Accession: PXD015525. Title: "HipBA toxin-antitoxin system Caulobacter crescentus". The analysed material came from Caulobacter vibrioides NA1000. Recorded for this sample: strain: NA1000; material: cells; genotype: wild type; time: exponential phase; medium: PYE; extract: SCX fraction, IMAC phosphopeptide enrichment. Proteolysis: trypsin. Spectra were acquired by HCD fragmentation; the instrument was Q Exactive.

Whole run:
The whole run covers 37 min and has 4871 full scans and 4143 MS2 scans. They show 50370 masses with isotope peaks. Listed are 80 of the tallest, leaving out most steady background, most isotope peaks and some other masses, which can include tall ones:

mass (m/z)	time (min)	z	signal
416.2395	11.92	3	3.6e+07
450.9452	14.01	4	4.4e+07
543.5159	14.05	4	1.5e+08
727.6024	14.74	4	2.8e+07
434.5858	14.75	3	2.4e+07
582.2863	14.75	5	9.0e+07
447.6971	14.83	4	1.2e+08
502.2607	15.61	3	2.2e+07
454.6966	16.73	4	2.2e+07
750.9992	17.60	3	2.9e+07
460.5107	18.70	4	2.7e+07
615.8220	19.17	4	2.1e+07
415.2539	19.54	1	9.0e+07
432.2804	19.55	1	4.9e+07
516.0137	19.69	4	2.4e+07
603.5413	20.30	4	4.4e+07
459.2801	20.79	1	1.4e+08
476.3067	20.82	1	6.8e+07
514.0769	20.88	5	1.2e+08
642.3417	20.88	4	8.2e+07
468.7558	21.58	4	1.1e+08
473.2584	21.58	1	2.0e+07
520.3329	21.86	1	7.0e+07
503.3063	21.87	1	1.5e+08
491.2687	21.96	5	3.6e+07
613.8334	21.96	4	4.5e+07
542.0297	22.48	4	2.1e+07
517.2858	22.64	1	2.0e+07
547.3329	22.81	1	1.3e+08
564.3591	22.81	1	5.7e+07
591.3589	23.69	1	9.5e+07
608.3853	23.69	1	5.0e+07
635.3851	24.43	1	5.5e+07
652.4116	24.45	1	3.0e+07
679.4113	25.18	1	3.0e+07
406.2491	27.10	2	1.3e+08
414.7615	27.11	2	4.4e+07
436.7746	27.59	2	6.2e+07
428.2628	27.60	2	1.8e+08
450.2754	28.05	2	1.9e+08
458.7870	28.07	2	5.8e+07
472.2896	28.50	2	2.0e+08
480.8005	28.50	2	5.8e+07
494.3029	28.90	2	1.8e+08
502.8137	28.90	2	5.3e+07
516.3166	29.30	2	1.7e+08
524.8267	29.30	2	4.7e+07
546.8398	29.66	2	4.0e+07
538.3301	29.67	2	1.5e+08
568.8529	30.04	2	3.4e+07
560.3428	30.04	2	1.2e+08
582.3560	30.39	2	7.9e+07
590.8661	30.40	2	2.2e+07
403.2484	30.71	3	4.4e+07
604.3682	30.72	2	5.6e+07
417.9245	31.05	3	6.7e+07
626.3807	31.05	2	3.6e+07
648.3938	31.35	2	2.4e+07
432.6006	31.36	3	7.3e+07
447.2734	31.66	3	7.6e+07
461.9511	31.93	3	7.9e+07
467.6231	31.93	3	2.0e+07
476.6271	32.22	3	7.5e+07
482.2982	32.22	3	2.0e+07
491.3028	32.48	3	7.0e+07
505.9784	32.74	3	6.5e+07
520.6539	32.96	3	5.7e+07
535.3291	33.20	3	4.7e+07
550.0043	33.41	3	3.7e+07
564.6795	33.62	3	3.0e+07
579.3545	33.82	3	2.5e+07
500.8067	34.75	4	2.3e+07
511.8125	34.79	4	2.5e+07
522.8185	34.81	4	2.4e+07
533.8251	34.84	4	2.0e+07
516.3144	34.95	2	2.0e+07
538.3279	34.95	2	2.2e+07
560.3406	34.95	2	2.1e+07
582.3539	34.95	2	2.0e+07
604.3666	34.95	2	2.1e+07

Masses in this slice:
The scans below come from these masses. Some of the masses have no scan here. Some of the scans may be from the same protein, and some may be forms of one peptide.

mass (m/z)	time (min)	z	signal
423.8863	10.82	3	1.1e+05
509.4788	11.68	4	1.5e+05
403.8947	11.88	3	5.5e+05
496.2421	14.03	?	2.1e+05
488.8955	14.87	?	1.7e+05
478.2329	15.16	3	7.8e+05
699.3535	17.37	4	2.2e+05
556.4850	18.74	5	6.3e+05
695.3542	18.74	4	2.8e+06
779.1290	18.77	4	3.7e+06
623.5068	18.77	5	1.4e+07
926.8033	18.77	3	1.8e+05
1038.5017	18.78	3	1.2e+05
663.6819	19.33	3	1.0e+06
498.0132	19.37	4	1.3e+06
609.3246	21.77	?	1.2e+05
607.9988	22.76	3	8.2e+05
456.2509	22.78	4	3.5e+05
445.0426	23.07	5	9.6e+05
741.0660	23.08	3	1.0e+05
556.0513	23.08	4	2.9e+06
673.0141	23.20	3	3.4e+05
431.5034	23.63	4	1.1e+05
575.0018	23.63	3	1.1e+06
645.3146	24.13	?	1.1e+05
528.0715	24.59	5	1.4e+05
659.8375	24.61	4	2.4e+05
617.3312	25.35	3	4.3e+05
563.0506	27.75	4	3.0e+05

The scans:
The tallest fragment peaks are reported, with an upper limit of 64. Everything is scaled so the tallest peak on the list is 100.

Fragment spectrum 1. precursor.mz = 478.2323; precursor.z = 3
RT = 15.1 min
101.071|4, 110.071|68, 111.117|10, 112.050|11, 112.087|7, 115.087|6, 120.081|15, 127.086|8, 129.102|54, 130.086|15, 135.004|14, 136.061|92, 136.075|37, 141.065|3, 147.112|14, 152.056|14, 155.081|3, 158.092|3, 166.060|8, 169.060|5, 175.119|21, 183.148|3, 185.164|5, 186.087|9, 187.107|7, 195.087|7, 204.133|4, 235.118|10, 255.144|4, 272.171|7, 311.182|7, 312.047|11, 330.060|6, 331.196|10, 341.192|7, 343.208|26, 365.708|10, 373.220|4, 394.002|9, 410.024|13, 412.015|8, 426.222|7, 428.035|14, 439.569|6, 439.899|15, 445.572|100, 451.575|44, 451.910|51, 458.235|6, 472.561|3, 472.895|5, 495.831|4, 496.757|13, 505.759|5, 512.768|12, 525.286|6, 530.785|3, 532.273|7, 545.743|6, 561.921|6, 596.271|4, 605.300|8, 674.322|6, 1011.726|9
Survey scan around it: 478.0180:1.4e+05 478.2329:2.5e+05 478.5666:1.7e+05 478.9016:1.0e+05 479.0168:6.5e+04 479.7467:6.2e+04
Annotated peaks: 112.087 is imm(R-NH3); 120.081 is imm(F); 127.086 is a2; 155.081 is b2; 158.092 is y1-NH3; 175.119 is y1; 255.144 is y2-NH3; 272.171 is y2; 311.182 is b3; 331.196 is b6++; 343.208 is y3; 365.708 is b7-H3PO4++; 445.572 is prec-H3PO4+++; 458.235 is y4; 472.561 is prec-NH3+++; 496.757 is b9-H3PO4++; 512.768 is y9-H3PO4++; 532.273 is b10-H3PO4++; 545.743 is b9++; 605.300 is y5; 674.322 is y6-H3PO4
Proposed sequence: GPRPPRS[+79.9663]FDAPR
How sure: 99%
Protein: Cold shock protein (cspC, D9HP82)

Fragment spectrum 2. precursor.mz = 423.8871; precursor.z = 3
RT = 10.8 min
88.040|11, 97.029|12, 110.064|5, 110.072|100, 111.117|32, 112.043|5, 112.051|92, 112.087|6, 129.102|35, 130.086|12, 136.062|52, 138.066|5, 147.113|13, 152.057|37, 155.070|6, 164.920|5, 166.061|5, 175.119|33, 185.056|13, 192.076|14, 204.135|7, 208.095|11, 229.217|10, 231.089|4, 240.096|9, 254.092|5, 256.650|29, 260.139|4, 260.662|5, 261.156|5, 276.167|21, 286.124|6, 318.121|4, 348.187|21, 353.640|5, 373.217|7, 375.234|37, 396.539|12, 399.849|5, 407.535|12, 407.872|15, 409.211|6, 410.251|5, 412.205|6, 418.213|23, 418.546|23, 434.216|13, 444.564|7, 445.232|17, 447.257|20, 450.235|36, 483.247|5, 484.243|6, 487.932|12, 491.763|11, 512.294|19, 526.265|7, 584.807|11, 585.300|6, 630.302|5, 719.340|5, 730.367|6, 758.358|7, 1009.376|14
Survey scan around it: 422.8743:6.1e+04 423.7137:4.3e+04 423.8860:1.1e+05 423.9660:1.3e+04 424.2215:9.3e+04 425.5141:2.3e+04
Annotated peaks: 110.072 is imm(H); 112.087 is imm(R-NH3); 175.119 is y1; 256.650 is y4++; 260.139 is a2; 276.167 is y2; 375.234 is y3; 418.213 is prec-NH3+++; 418.546 is prec-NH3+++ M+1; 483.247 is y8-NH3++; 491.763 is y8++; 512.294 is y4; 584.807 is y9++; 630.302 is b5; 730.367 is a6; 758.358 is b6
Proposed sequence: TWREGQHVTR
How sure: 99%
Protein: Histidine utilization repressor (CCNA_01013, A0A0H3C748)

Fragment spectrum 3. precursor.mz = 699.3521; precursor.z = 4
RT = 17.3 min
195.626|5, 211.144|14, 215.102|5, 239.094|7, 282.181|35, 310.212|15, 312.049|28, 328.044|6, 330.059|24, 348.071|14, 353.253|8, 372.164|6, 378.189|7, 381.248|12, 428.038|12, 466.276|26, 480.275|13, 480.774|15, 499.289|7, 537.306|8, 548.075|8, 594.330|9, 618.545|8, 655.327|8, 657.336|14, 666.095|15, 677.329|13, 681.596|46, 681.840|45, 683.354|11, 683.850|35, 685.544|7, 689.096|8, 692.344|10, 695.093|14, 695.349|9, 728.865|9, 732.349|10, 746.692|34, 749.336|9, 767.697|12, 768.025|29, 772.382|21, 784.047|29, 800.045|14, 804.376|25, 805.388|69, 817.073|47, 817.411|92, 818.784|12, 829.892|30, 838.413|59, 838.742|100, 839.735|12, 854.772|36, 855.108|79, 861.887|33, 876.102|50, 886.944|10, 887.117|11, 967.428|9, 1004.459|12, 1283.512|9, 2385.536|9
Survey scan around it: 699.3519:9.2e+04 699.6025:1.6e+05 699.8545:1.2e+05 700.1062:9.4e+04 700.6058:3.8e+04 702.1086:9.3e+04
Annotated peaks: 282.181 is b3; 310.212 is PIV internal; 353.253 is a4; 381.248 is b4; 480.275 is b9++; 480.774 is b9++ M+1; 594.330 is b11++; 681.596 is y25++++; 683.354 is prec-CH4SO++++; 695.093 is prec-NH3++++; 695.349 is prec-NH3++++ M+1; 732.349 is y13++; 767.697 is y21+++; 768.025 is y21+++ M+1; 804.376 is y15++; 805.388 is y22+++; 829.892 is y16-CH4SO++; 838.413 is y23+++; 838.742 is y23+++ M+1; 861.887 is y16++; 876.102 is y24+++; 1004.459 is y8-H2O
Proposed sequence: APIVIGRDHLDSGSVASPNRETEAM[+15.9949]R
How sure: 90%
Protein: Urocanate hydratase (hutU, B8H2R9)

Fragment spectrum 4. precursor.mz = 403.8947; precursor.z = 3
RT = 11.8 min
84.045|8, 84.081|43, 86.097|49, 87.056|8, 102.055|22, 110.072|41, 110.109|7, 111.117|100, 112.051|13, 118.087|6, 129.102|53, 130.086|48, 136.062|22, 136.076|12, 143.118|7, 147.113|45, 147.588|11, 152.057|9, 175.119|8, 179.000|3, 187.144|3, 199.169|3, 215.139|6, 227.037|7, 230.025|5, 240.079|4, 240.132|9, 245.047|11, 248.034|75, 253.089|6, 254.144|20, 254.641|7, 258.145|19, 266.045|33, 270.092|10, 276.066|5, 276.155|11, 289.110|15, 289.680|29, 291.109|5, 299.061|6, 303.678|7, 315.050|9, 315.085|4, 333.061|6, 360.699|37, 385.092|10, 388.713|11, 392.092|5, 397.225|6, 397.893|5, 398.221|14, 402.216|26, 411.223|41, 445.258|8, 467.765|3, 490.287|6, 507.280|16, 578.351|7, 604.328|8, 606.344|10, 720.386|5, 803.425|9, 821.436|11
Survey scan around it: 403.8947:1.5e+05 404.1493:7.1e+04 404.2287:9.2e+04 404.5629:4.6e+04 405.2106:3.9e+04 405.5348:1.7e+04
Annotated peaks: 84.045 is imm(E-H2O); 84.081 is imm(K-NH3); 86.097 is imm(L/I); 87.056 is imm(N); 102.055 is imm(E); 110.072 is imm(H); 129.102 is y1-H2O; 130.086 is y1-NH3; 147.113 is y1; 147.588 is b2++; 187.144 is TL-CO internal; 215.139 is TL internal; 254.144 is b4++; 258.145 is y2-H2O; 276.155 is y2; 303.678 is b5++; 360.699 is b6++; 397.893 is prec-H2O+++; 398.221 is prec-NH3+++; 402.216 is b7-H2O++; 411.223 is b7++; 467.765 is b8++; 490.287 is y4; 507.280 is b4; 578.351 is a5; 604.328 is y5; 606.344 is b5; 720.386 is b6; 803.425 is b7-H2O; 821.436 is b7
Proposed sequence: HRVNVNTLEK
How sure: 99%
Protein: Multifunctional fusion protein (cysC, A0A0H3C9Q7)

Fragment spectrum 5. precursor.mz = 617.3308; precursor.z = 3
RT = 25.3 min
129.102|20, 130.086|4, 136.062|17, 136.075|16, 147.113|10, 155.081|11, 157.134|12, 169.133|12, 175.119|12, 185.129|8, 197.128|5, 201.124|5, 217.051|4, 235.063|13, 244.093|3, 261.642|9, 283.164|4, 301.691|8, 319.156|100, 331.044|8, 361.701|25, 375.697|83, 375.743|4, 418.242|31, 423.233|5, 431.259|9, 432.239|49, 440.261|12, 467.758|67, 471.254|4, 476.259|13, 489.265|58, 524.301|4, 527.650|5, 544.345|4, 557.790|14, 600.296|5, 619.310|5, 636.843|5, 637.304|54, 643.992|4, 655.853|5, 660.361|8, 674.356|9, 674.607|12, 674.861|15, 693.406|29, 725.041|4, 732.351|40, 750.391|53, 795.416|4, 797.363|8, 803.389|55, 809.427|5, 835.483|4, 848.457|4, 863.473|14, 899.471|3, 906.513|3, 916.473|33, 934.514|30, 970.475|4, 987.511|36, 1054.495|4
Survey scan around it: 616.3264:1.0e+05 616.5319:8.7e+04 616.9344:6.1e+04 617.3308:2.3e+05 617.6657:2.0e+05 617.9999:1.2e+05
Annotated peaks: 129.102 is y1-H2O; 130.086 is y1-NH3; 147.113 is y1; 157.134 is IA-CO internal; 185.129 is IA internal; 201.124 is y2-NH3; 244.093 is NE internal; 261.642 is b4++; 319.156 is b5++; 375.697 is b6++; 423.233 is b7-H2O++; 432.239 is b7++; 467.758 is b8++; 471.254 is y5-H2O; 489.265 is y5; 524.301 is b9++; 600.296 is y6-H2O; 637.304 is b5; 655.853 is y13-H2O++; 732.351 is y7; 750.391 is b6; 803.389 is y8; 835.483 is a7; 863.473 is b7; 906.513 is a8; 916.473 is y9; 934.514 is b8; 970.475 is y10-NH3; 987.511 is y10
Proposed sequence: [+27.9949]-SRIHDLIALANEPSSAK
How sure: 50%
Lower-ranked matches: S[+27.9949]RIHDLIALANEPSSAK, probability 10%
Protein: DUF2336 domain-containing protein (CCNA_02720, A0A0H3CBC6), if the peptide is right

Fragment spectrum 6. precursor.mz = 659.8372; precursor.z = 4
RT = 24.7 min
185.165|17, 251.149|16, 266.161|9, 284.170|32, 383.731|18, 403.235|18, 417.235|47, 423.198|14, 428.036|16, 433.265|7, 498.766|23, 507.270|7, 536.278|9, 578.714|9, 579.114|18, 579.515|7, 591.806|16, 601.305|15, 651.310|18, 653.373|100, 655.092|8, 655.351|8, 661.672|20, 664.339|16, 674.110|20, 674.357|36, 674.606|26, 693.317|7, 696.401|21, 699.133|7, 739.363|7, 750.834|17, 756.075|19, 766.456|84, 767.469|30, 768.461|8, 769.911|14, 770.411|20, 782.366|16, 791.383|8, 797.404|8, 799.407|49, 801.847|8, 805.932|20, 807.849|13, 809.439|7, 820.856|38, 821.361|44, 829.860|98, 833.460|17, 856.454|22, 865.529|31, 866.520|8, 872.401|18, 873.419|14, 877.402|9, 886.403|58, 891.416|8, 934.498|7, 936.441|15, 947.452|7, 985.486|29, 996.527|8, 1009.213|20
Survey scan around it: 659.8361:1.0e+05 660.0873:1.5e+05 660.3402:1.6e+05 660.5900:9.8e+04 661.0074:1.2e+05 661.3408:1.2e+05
Annotated peaks: 266.161 is y2-H2O; 284.170 is y2; 383.731 is y7++; 423.198 is b4; 433.265 is y8++; 536.278 is b5; 651.310 is b6; 653.373 is y6; 693.317 is b12++; 750.834 is b13++; 766.456 is y7; 820.856 is b15-H2O++; 821.361 is b15-H2O++ M+1; 829.860 is b15++; 865.529 is y8; 877.402 is b16-H2O++; 886.403 is b16++
Proposed sequence: GDLHIDMHHTVEDTGIVLGQAIHK
How sure: 90%
Protein: Imidazoleglycerol-phosphate dehydratase (hisB, B8GW12)

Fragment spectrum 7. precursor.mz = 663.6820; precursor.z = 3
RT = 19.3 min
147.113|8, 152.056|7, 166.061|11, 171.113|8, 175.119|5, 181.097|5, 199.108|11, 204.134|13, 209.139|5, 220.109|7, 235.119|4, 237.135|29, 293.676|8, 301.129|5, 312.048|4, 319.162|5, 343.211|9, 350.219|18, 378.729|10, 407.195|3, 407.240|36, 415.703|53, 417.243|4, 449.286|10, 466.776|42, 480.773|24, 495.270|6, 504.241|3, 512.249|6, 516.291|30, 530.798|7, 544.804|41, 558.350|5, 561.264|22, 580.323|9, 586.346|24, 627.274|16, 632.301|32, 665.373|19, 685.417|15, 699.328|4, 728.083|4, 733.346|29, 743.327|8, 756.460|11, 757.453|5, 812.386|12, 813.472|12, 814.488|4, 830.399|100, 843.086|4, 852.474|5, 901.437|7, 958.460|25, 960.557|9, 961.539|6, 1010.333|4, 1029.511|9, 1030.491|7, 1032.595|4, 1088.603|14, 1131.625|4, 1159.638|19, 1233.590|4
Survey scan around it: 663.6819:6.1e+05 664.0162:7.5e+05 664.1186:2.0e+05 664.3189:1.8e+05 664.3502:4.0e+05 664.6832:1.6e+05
Annotated peaks: 147.113 is y1; 171.113 is VA internal; 181.097 is PT-H2O internal; 199.108 is PT internal; 204.134 is y2; 209.139 is a2; 237.135 is b2; 293.676 is b5++; 319.162 is y3; 343.211 is b6++; 350.219 is b3; 378.729 is b7++; 407.195 is y9-NH3++; 407.240 is b8++; 415.703 is y9++; 449.286 is b4; 480.773 is b9++; 504.241 is y5; 512.249 is PTAGNA internal; 516.291 is b10++; 544.804 is b11++; 558.350 is a5; 561.264 is y6; 580.323 is b12++; 586.346 is b5; 632.301 is y7; 685.417 is b6; 733.346 is y8; 756.460 is b7; 812.386 is y9-H2O; 813.472 is b8; 830.399 is y9; 901.437 is y10; 958.460 is y11; 1088.603 is b11; 1159.638 is b12; 1233.590 is y14
Proposed sequence: VHLVHVAGFAGAPTAGNADGK
How sure: 99%
Protein: Esterase lipase Family protein (CCNA_00388, A0A0H3C6Q2)

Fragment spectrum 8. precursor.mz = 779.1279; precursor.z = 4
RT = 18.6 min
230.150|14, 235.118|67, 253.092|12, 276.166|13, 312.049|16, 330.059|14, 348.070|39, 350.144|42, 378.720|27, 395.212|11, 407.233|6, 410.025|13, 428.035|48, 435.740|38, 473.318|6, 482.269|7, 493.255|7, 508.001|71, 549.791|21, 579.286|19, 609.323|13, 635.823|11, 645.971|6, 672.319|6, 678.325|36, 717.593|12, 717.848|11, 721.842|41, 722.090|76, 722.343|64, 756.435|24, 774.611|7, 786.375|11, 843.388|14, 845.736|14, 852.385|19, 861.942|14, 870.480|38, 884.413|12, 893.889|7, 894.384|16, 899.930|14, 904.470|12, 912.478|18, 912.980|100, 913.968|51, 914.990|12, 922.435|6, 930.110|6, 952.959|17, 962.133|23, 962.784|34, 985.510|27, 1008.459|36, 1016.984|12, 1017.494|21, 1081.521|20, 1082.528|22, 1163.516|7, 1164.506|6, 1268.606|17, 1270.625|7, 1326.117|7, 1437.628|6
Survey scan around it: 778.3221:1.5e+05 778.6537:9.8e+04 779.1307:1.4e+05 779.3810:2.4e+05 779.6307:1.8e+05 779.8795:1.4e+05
Annotated peaks: 230.150 is b2; 350.144 is PHD internal; 378.720 is y7++; 395.212 is b7++; 407.233 is y8++; 435.740 is y9++; 473.318 is y4; 493.255 is y10++; 549.791 is y11++; 579.286 is b5; 635.823 is y13++; 645.971 is y19+++; 678.325 is y20+++; 721.842 is y27++++; 722.090 is y27++++ M+1; 722.343 is y27++++ M+2; 756.435 is y7; 774.611 is prec-H2O++++; 843.388 is y17++; 845.736 is y24+++; 870.480 is y9; 899.930 is y18++; 922.435 is b16++; 962.133 is y27+++; 985.510 is y10; 1008.459 is b18++; 1016.984 is y20++; 1017.494 is y20++ M+1; 1081.521 is b9; 1082.528 is b9 M+1; 1270.625 is y13
Proposed sequence: TKPHDPLYEPHLDGQDGDLDGGPGERVAK
How sure: 98%
Protein: Pseudouridine synthase (CCNA_00230, A0A0H3C6A3)

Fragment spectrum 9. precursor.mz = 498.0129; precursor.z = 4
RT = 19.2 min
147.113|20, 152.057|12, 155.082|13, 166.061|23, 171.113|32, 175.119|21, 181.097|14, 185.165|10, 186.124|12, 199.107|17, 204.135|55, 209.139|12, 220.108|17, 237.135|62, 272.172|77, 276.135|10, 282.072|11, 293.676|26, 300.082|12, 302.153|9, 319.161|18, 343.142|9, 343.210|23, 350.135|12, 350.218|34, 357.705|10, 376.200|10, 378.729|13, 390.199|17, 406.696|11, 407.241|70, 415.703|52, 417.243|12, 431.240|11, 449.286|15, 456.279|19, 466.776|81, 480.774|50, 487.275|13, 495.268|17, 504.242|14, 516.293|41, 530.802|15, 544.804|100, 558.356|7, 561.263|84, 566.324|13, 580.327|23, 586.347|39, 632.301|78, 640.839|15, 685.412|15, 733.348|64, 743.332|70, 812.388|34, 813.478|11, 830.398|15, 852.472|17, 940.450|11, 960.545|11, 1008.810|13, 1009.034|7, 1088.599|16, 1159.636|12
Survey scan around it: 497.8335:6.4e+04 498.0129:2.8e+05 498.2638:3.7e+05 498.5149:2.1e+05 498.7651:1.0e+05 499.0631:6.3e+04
The same neutral mass as scan 7, at another charge and at about the same time. Shared peaks include that scan's y2, y3, y5, y6, y7, y8, y9 and y9++.
Annotated peaks: 147.113 is y1; 171.113 is VA internal; 181.097 is PT-H2O internal; 186.124 is y2-H2O; 199.107 is PT internal; 204.135 is y2; 209.139 is a2; 237.135 is b2; 276.135 is AGF internal; 293.676 is b5++; 319.161 is y3; 343.210 is b6++; 350.218 is b3; 378.729 is b7++; 390.199 is y4; 406.696 is y9-H2O++; 407.241 is b8++; 415.703 is y9++; 449.286 is b4; 480.774 is b9++; 487.275 is HLVH internal; 504.242 is y5; 516.293 is b10++; 544.804 is b11++; 561.263 is y6; 580.327 is b12++; 586.347 is b5; 632.301 is y7; 685.412 is b6; 733.348 is y8; 812.388 is y9-H2O; 813.478 is b8; 830.398 is y9; 940.450 is y11-H2O; 960.545 is b9; 1088.599 is b11; 1159.636 is b12
Proposed sequence: VHLVHVAGFAGAPTAGNADGK
How sure: 99%
Protein: Esterase lipase Family protein (CCNA_00388, A0A0H3C6Q2)

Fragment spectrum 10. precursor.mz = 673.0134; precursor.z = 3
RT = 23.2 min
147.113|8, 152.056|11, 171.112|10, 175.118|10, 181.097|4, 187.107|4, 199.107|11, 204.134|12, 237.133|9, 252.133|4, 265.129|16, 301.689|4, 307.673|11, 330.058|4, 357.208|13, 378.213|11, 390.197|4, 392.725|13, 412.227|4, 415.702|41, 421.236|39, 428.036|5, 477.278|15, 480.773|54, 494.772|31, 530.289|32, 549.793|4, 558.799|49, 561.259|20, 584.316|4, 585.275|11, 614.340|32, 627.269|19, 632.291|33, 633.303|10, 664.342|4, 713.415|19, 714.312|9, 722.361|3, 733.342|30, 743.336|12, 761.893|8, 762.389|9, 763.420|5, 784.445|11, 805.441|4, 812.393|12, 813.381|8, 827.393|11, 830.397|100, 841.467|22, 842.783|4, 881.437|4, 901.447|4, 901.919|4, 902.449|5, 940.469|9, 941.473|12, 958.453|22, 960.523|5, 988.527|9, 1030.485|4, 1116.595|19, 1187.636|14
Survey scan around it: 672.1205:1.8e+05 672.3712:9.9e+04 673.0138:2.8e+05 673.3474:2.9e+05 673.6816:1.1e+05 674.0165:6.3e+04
Compared with scan 7, this peptide measures about 27.99 Da heavier. Shared peaks include scan 7's y1, y2, y6, y8, y9, y9++ and y11. Shifted by that mass, divided by the ion's charge: that scan's b2 to 265.129, b3 to 378.213, b4 to 477.278, b5 to 614.340, b5++ to 307.673.
Annotated peaks: 147.113 is y1; 171.112 is VA internal; 181.097 is PT-H2O internal; 187.107 is y2-NH3; 199.107 is PT internal; 204.134 is y2; 237.133 is a2; 265.129 is b2; 307.673 is b5++; 357.208 is b6++; 378.213 is b3; 390.197 is y4; 392.725 is b7++; 412.227 is b8-H2O++; 415.702 is y9++; 421.236 is b8++; 477.278 is b4; 494.772 is b9++; 530.289 is b10++; 549.793 is b11-H2O++; 558.799 is b11++; 561.259 is y6; 614.340 is b5; 733.342 is y8; 784.445 is b7; 812.393 is y9-H2O; 830.397 is y9; 841.467 is b8; 958.453 is y11; 988.527 is b9; 1116.595 is b11; 1187.636 is b12
Proposed sequence: [+27.9949]-VHLVHVAGFAGAPTAGNADGK
How sure: 90%
Protein: Esterase lipase Family protein (CCNA_00388, A0A0H3C6Q2)

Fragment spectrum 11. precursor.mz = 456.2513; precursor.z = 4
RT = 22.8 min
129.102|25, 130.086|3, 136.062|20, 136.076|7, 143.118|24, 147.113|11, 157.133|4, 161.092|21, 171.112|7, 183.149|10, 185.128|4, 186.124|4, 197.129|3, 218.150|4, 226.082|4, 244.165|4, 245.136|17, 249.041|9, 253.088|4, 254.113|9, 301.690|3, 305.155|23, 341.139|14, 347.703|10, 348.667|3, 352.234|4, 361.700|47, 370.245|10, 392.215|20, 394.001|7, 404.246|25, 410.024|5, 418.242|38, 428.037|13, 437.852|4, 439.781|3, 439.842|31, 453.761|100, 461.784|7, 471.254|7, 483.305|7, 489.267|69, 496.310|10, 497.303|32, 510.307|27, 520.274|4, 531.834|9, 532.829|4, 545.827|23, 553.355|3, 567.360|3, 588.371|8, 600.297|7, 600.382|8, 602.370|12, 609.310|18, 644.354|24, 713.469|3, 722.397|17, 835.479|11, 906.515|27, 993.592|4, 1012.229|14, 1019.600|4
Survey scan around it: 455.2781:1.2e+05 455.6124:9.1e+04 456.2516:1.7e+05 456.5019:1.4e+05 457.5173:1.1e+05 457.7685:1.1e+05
Annotated peaks: 129.102 is y1-H2O; 130.086 is y1-NH3; 147.113 is y1; 157.133 is IA-CO internal; 185.128 is IA internal; 218.150 is y2; 245.136 is y5++; 305.155 is b5++; 361.700 is b6++; 392.215 is y4; 418.242 is b7++; 453.761 is b8++; 471.254 is y5-H2O; 489.267 is y5; 510.307 is b9++; 545.827 is b10++; 600.297 is y6-H2O; 609.310 is b5; 722.397 is b6; 835.479 is b7; 906.515 is b8; 1019.600 is b9
Proposed sequence: SRIHDLIALANEPSSAK
How sure: 99%
Protein: DUF2336 domain-containing protein (CCNA_02720, A0A0H3CBC6)

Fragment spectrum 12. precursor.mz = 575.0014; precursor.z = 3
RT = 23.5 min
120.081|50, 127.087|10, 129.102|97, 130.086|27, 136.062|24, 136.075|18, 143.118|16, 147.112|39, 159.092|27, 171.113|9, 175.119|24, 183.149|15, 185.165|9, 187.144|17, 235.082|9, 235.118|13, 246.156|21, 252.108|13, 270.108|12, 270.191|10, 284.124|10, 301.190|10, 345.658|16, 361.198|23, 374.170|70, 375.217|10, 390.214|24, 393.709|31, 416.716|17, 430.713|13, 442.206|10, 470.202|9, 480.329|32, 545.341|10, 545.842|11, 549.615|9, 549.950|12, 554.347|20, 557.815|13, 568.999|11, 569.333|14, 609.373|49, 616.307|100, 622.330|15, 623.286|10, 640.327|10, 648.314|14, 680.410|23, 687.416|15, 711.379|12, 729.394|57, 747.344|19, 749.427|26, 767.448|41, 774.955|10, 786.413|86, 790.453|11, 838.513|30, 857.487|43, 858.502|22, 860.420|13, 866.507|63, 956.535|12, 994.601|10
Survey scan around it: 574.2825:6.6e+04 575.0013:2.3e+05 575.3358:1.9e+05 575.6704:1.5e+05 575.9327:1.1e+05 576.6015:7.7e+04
Annotated peaks: 127.087 is b2-NH3++; 129.102 is y1-H2O; 130.086 is y1-NH3; 147.112 is y1; 159.092 is imm(W); 175.119 is b3-H2O++; 270.191 is b2; 284.124 is PEG internal; 375.217 is b7-H2O++; 390.214 is y3; 470.202 is PEGW internal; 480.329 is b4; 545.341 is b10-H2O++; 545.842 is b10-H2O++ M+1; 554.347 is b10++; 557.815 is y10++; 568.999 is prec-H2O+++; 569.333 is prec-NH3+++; 609.373 is b5; 616.307 is y5; 622.330 is y11++; 680.410 is b6; 711.379 is y6-H2O; 729.394 is y6; 749.427 is b7-H2O; 767.448 is b7; 838.513 is a8; 857.487 is y7; 866.507 is b8; 994.601 is b9
Proposed sequence: RIPIEASVKLPEGWK
How sure: 99%
Protein: M61 glycyl aminopeptidase (CCNA_03146, A0A0H3CCH2)

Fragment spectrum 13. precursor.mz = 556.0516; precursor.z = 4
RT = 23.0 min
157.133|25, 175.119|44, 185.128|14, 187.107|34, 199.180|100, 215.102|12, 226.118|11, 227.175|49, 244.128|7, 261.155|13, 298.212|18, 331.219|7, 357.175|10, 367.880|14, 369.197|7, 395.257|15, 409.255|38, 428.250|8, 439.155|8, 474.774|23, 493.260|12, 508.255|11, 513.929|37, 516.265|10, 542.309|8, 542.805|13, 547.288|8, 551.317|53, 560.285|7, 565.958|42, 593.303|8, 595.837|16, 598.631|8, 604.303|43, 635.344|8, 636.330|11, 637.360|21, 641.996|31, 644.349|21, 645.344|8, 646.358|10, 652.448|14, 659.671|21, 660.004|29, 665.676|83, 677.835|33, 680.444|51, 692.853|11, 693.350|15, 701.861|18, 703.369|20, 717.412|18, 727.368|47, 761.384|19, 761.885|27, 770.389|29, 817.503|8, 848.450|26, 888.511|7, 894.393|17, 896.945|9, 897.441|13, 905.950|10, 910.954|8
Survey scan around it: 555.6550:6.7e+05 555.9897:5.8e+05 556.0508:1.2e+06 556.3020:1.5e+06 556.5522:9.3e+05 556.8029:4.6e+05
Annotated peaks: 157.133 is LA-CO internal; 175.119 is y1; 185.128 is LA internal; 199.180 is a2; 227.175 is b2; 298.212 is b3; 331.219 is y2; 357.175 is ALDG internal; 367.880 is y9+++; 439.155 is HDAD internal; 513.929 is y13+++; 542.309 is y9-H2O++; 542.805 is y9-NH3++; 551.317 is y9++; 565.958 is y15+++; 604.303 is y16+++; 635.344 is y11-H2O++; 641.996 is y17+++; 644.349 is y11++; 665.676 is y18+++; 692.853 is y12-H2O++; 693.350 is y12-NH3++; 701.861 is y12++; 703.369 is y19+++; 761.384 is y13-H2O++; 761.885 is y13-H2O++ M+1; 770.389 is y13++; 888.511 is y7; 896.945 is y16-H2O++; 897.441 is y16-NH3++; 905.950 is y16++
Proposed sequence: LLALDGVHDADGRPFALERR
How sure: 99%
Protein: Histidine utilization repressor (CCNA_01013, A0A0H3C748)

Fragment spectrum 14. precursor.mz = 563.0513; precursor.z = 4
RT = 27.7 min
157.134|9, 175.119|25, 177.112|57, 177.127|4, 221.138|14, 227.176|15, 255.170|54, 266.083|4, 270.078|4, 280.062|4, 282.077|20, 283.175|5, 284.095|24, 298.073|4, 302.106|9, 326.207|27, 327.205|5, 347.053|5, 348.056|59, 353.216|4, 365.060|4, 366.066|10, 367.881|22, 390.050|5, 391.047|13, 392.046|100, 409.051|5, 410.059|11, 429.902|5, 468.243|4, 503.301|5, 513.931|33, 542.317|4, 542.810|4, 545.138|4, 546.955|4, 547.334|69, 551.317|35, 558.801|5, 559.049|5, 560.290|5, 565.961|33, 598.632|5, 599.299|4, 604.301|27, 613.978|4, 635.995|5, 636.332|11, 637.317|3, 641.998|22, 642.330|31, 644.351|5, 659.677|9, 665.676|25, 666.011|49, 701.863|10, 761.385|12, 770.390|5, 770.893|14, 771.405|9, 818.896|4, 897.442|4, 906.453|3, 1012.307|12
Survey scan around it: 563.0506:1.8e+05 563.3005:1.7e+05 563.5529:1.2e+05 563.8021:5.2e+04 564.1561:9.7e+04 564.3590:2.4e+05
Relative to scan 13, the neutral mass is about 28.00 Da heavier. The peaks in common include scan 13's y11++, y12++, y13++, y13+++, y15+++, y16+++, y17+++ and y18+++. Moved by the same mass: that scan's b2 to 255.170, b3 to 326.207.
Annotated peaks: 175.119 is y1; 227.176 is a2; 255.170 is b2; 326.207 is b3; 367.881 is y9+++; 429.902 is y11+++; 468.243 is y12+++; 513.931 is y13+++; 542.317 is y9-H2O++; 546.955 is y14+++; 551.317 is y9++; 565.961 is y15+++; 604.301 is y16+++; 641.998 is y17+++; 642.330 is y17+++ M+1; 644.351 is y11++; 665.676 is y18+++; 666.011 is y18+++ M+1; 701.863 is y12++; 761.385 is y13-H2O++; 770.390 is y13++; 897.442 is y16-NH3++
Proposed sequence: [+27.9949]-LLALDGVHDADGRPFALERR
How sure: 75%
Protein: Histidine utilization repressor (CCNA_01013, A0A0H3C748), if the peptide is right

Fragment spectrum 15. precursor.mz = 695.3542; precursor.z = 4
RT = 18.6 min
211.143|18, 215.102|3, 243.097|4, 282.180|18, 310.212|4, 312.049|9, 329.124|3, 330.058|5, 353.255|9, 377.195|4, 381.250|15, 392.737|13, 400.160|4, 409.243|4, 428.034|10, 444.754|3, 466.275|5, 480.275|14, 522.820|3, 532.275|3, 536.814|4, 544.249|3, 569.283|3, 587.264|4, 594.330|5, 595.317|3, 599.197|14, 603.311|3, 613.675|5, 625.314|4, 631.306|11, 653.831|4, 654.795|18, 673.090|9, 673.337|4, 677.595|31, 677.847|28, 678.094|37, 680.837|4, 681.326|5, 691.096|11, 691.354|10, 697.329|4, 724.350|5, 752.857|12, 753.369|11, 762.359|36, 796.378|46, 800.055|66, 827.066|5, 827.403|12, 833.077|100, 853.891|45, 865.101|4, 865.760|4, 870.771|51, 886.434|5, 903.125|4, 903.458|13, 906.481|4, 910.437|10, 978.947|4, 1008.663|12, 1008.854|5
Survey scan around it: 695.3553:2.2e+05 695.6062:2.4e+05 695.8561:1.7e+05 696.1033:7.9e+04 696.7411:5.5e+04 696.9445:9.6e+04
Against scan 3, the neutral mass is about 15.99 Da lighter. Recurring here: that scan's b3, b4, b9++ and b11++. Shifted by that mass, divided by the ion's charge: that scan's y13++ to 724.350, y15++ to 796.378, y16++ to 853.891, y21+++ to 762.359, y22+++ to 800.055.
Annotated peaks: 211.143 is PI internal; 282.180 is b3; 310.212 is PIV internal; 353.255 is a4; 377.195 is y3; 381.250 is b4; 480.275 is b9++; 536.814 is b10++; 587.264 is y10-NH3++; 594.330 is b11++; 631.306 is y11++; 677.595 is y25++++; 677.847 is y25++++ M+1; 678.094 is y25++++ M+2; 680.837 is y12++; 691.096 is prec-NH3++++; 724.350 is y13++; 752.857 is y14++; 762.359 is y21+++; 796.378 is y15++; 800.055 is y22+++; 833.077 is y23+++; 853.891 is y16++; 870.771 is y24+++; 903.125 is y25+++; 910.437 is y17++
Proposed sequence: APIVIGRDHLDSGSVASPNRETEAMR
How sure: 99%
Protein: Urocanate hydratase (hutU, B8H2R9)

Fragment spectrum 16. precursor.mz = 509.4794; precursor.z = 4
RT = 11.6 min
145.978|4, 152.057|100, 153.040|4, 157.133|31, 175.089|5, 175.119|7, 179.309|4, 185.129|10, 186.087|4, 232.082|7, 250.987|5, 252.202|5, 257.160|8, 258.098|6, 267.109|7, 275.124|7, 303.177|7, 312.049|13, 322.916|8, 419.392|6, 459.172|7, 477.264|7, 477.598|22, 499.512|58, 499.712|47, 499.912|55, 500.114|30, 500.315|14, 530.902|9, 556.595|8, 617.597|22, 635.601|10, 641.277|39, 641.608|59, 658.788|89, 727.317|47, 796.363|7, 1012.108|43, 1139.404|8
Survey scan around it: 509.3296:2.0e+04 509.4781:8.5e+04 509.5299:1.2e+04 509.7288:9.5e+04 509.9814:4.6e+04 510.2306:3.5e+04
Annotated peaks: 157.133 is a2; 175.119 is y1; 185.129 is b2; 303.177 is y3; 530.902 is y15+++; 617.597 is y17+++; 641.277 is y18+++; 641.608 is y18+++ M+1; 658.788 is y13++; 727.317 is y14++
Proposed sequence: LAMEHHPDRNGGCENAAGR
How sure: 90%
Protein: Chaperone protein DnaJ (dnaJ, P22305)

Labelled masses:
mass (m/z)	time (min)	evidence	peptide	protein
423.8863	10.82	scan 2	TWREGQHVTR	Histidine utilization repressor (A0A0H3C748)
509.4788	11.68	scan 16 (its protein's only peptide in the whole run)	LAMEHHPDRNGGCENAAGR	dnaJ (rests on one peptide)
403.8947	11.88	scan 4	HRVNVNTLEK	cysC
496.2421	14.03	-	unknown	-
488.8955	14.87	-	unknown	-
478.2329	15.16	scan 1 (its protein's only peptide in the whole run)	GPRPPRS[+79.9663]FDAPR	cspC (rests on one peptide)
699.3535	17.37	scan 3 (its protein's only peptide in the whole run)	APIVIGRDHLDSGSVASPNRETEAM[+15.9949]R	hutU (rests on one peptide)
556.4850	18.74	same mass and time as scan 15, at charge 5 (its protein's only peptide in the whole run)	APIVIGRDHLDSGSVASPNRETEAMR	hutU (rests on one peptide)
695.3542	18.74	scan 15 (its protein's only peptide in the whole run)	APIVIGRDHLDSGSVASPNRETEAMR	hutU (rests on one peptide)
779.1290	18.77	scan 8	TKPHDPLYEPHLDGQDGDLDGGPGERVAK	Pseudouridine synthase (A0A0H3C6A3)
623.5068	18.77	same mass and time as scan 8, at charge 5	TKPHDPLYEPHLDGQDGDLDGGPGERVAK	Pseudouridine synthase (A0A0H3C6A3)
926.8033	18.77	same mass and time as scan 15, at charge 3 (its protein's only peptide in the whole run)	APIVIGRDHLDSGSVASPNRETEAMR	hutU (rests on one peptide)
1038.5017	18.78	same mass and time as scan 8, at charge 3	TKPHDPLYEPHLDGQDGDLDGGPGERVAK	Pseudouridine synthase (A0A0H3C6A3)
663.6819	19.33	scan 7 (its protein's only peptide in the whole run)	VHLVHVAGFAGAPTAGNADGK	Esterase lipase Family protein (A0A0H3C6Q2) (rests on one peptide)
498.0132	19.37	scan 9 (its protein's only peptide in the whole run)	VHLVHVAGFAGAPTAGNADGK	Esterase lipase Family protein (A0A0H3C6Q2) (rests on one peptide)
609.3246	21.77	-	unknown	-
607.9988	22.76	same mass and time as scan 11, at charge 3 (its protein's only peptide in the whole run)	SRIHDLIALANEPSSAK	DUF2336 domain-containing protein (A0A0H3CBC6) (rests on one peptide)
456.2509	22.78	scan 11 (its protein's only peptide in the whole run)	SRIHDLIALANEPSSAK	DUF2336 domain-containing protein (A0A0H3CBC6) (rests on one peptide)
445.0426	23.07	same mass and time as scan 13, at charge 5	LLALDGVHDADGRPFALERR	Histidine utilization repressor (A0A0H3C748)
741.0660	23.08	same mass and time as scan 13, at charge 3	LLALDGVHDADGRPFALERR	Histidine utilization repressor (A0A0H3C748)
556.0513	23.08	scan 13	LLALDGVHDADGRPFALERR	Histidine utilization repressor (A0A0H3C748)
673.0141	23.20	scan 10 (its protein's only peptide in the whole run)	[+27.9949]-VHLVHVAGFAGAPTAGNADGK	Esterase lipase Family protein (A0A0H3C6Q2) (rests on one peptide)
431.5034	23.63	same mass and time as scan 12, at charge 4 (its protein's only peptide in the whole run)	RIPIEASVKLPEGWK	M61 glycyl aminopeptidase (A0A0H3CCH2) (rests on one peptide)
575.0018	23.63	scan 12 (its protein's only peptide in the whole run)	RIPIEASVKLPEGWK	M61 glycyl aminopeptidase (A0A0H3CCH2) (rests on one peptide)
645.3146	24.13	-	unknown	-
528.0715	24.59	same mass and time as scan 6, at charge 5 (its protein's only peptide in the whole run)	GDLHIDMHHTVEDTGIVLGQAIHK	hisB (rests on one peptide)
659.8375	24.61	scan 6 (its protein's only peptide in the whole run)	GDLHIDMHHTVEDTGIVLGQAIHK	hisB (rests on one peptide)
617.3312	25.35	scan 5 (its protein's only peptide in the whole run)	[+27.9949]-SRIHDLIALANEPSSAK (only a guess)	DUF2336 domain-containing protein (A0A0H3CBC6), if the peptide is right (rests on one peptide)
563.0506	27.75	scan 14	[+27.9949]-LLALDGVHDADGRPFALERR (uncertain)	Histidine utilization repressor (A0A0H3C748), if the peptide is right

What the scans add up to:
- Scans 2 and 13: 2 peptides of Histidine utilization repressor (CCNA_01013, A0A0H3C748). These scans cover residues 122-141 and 206-215 of its 235 residues. Scan 14 may belong here too.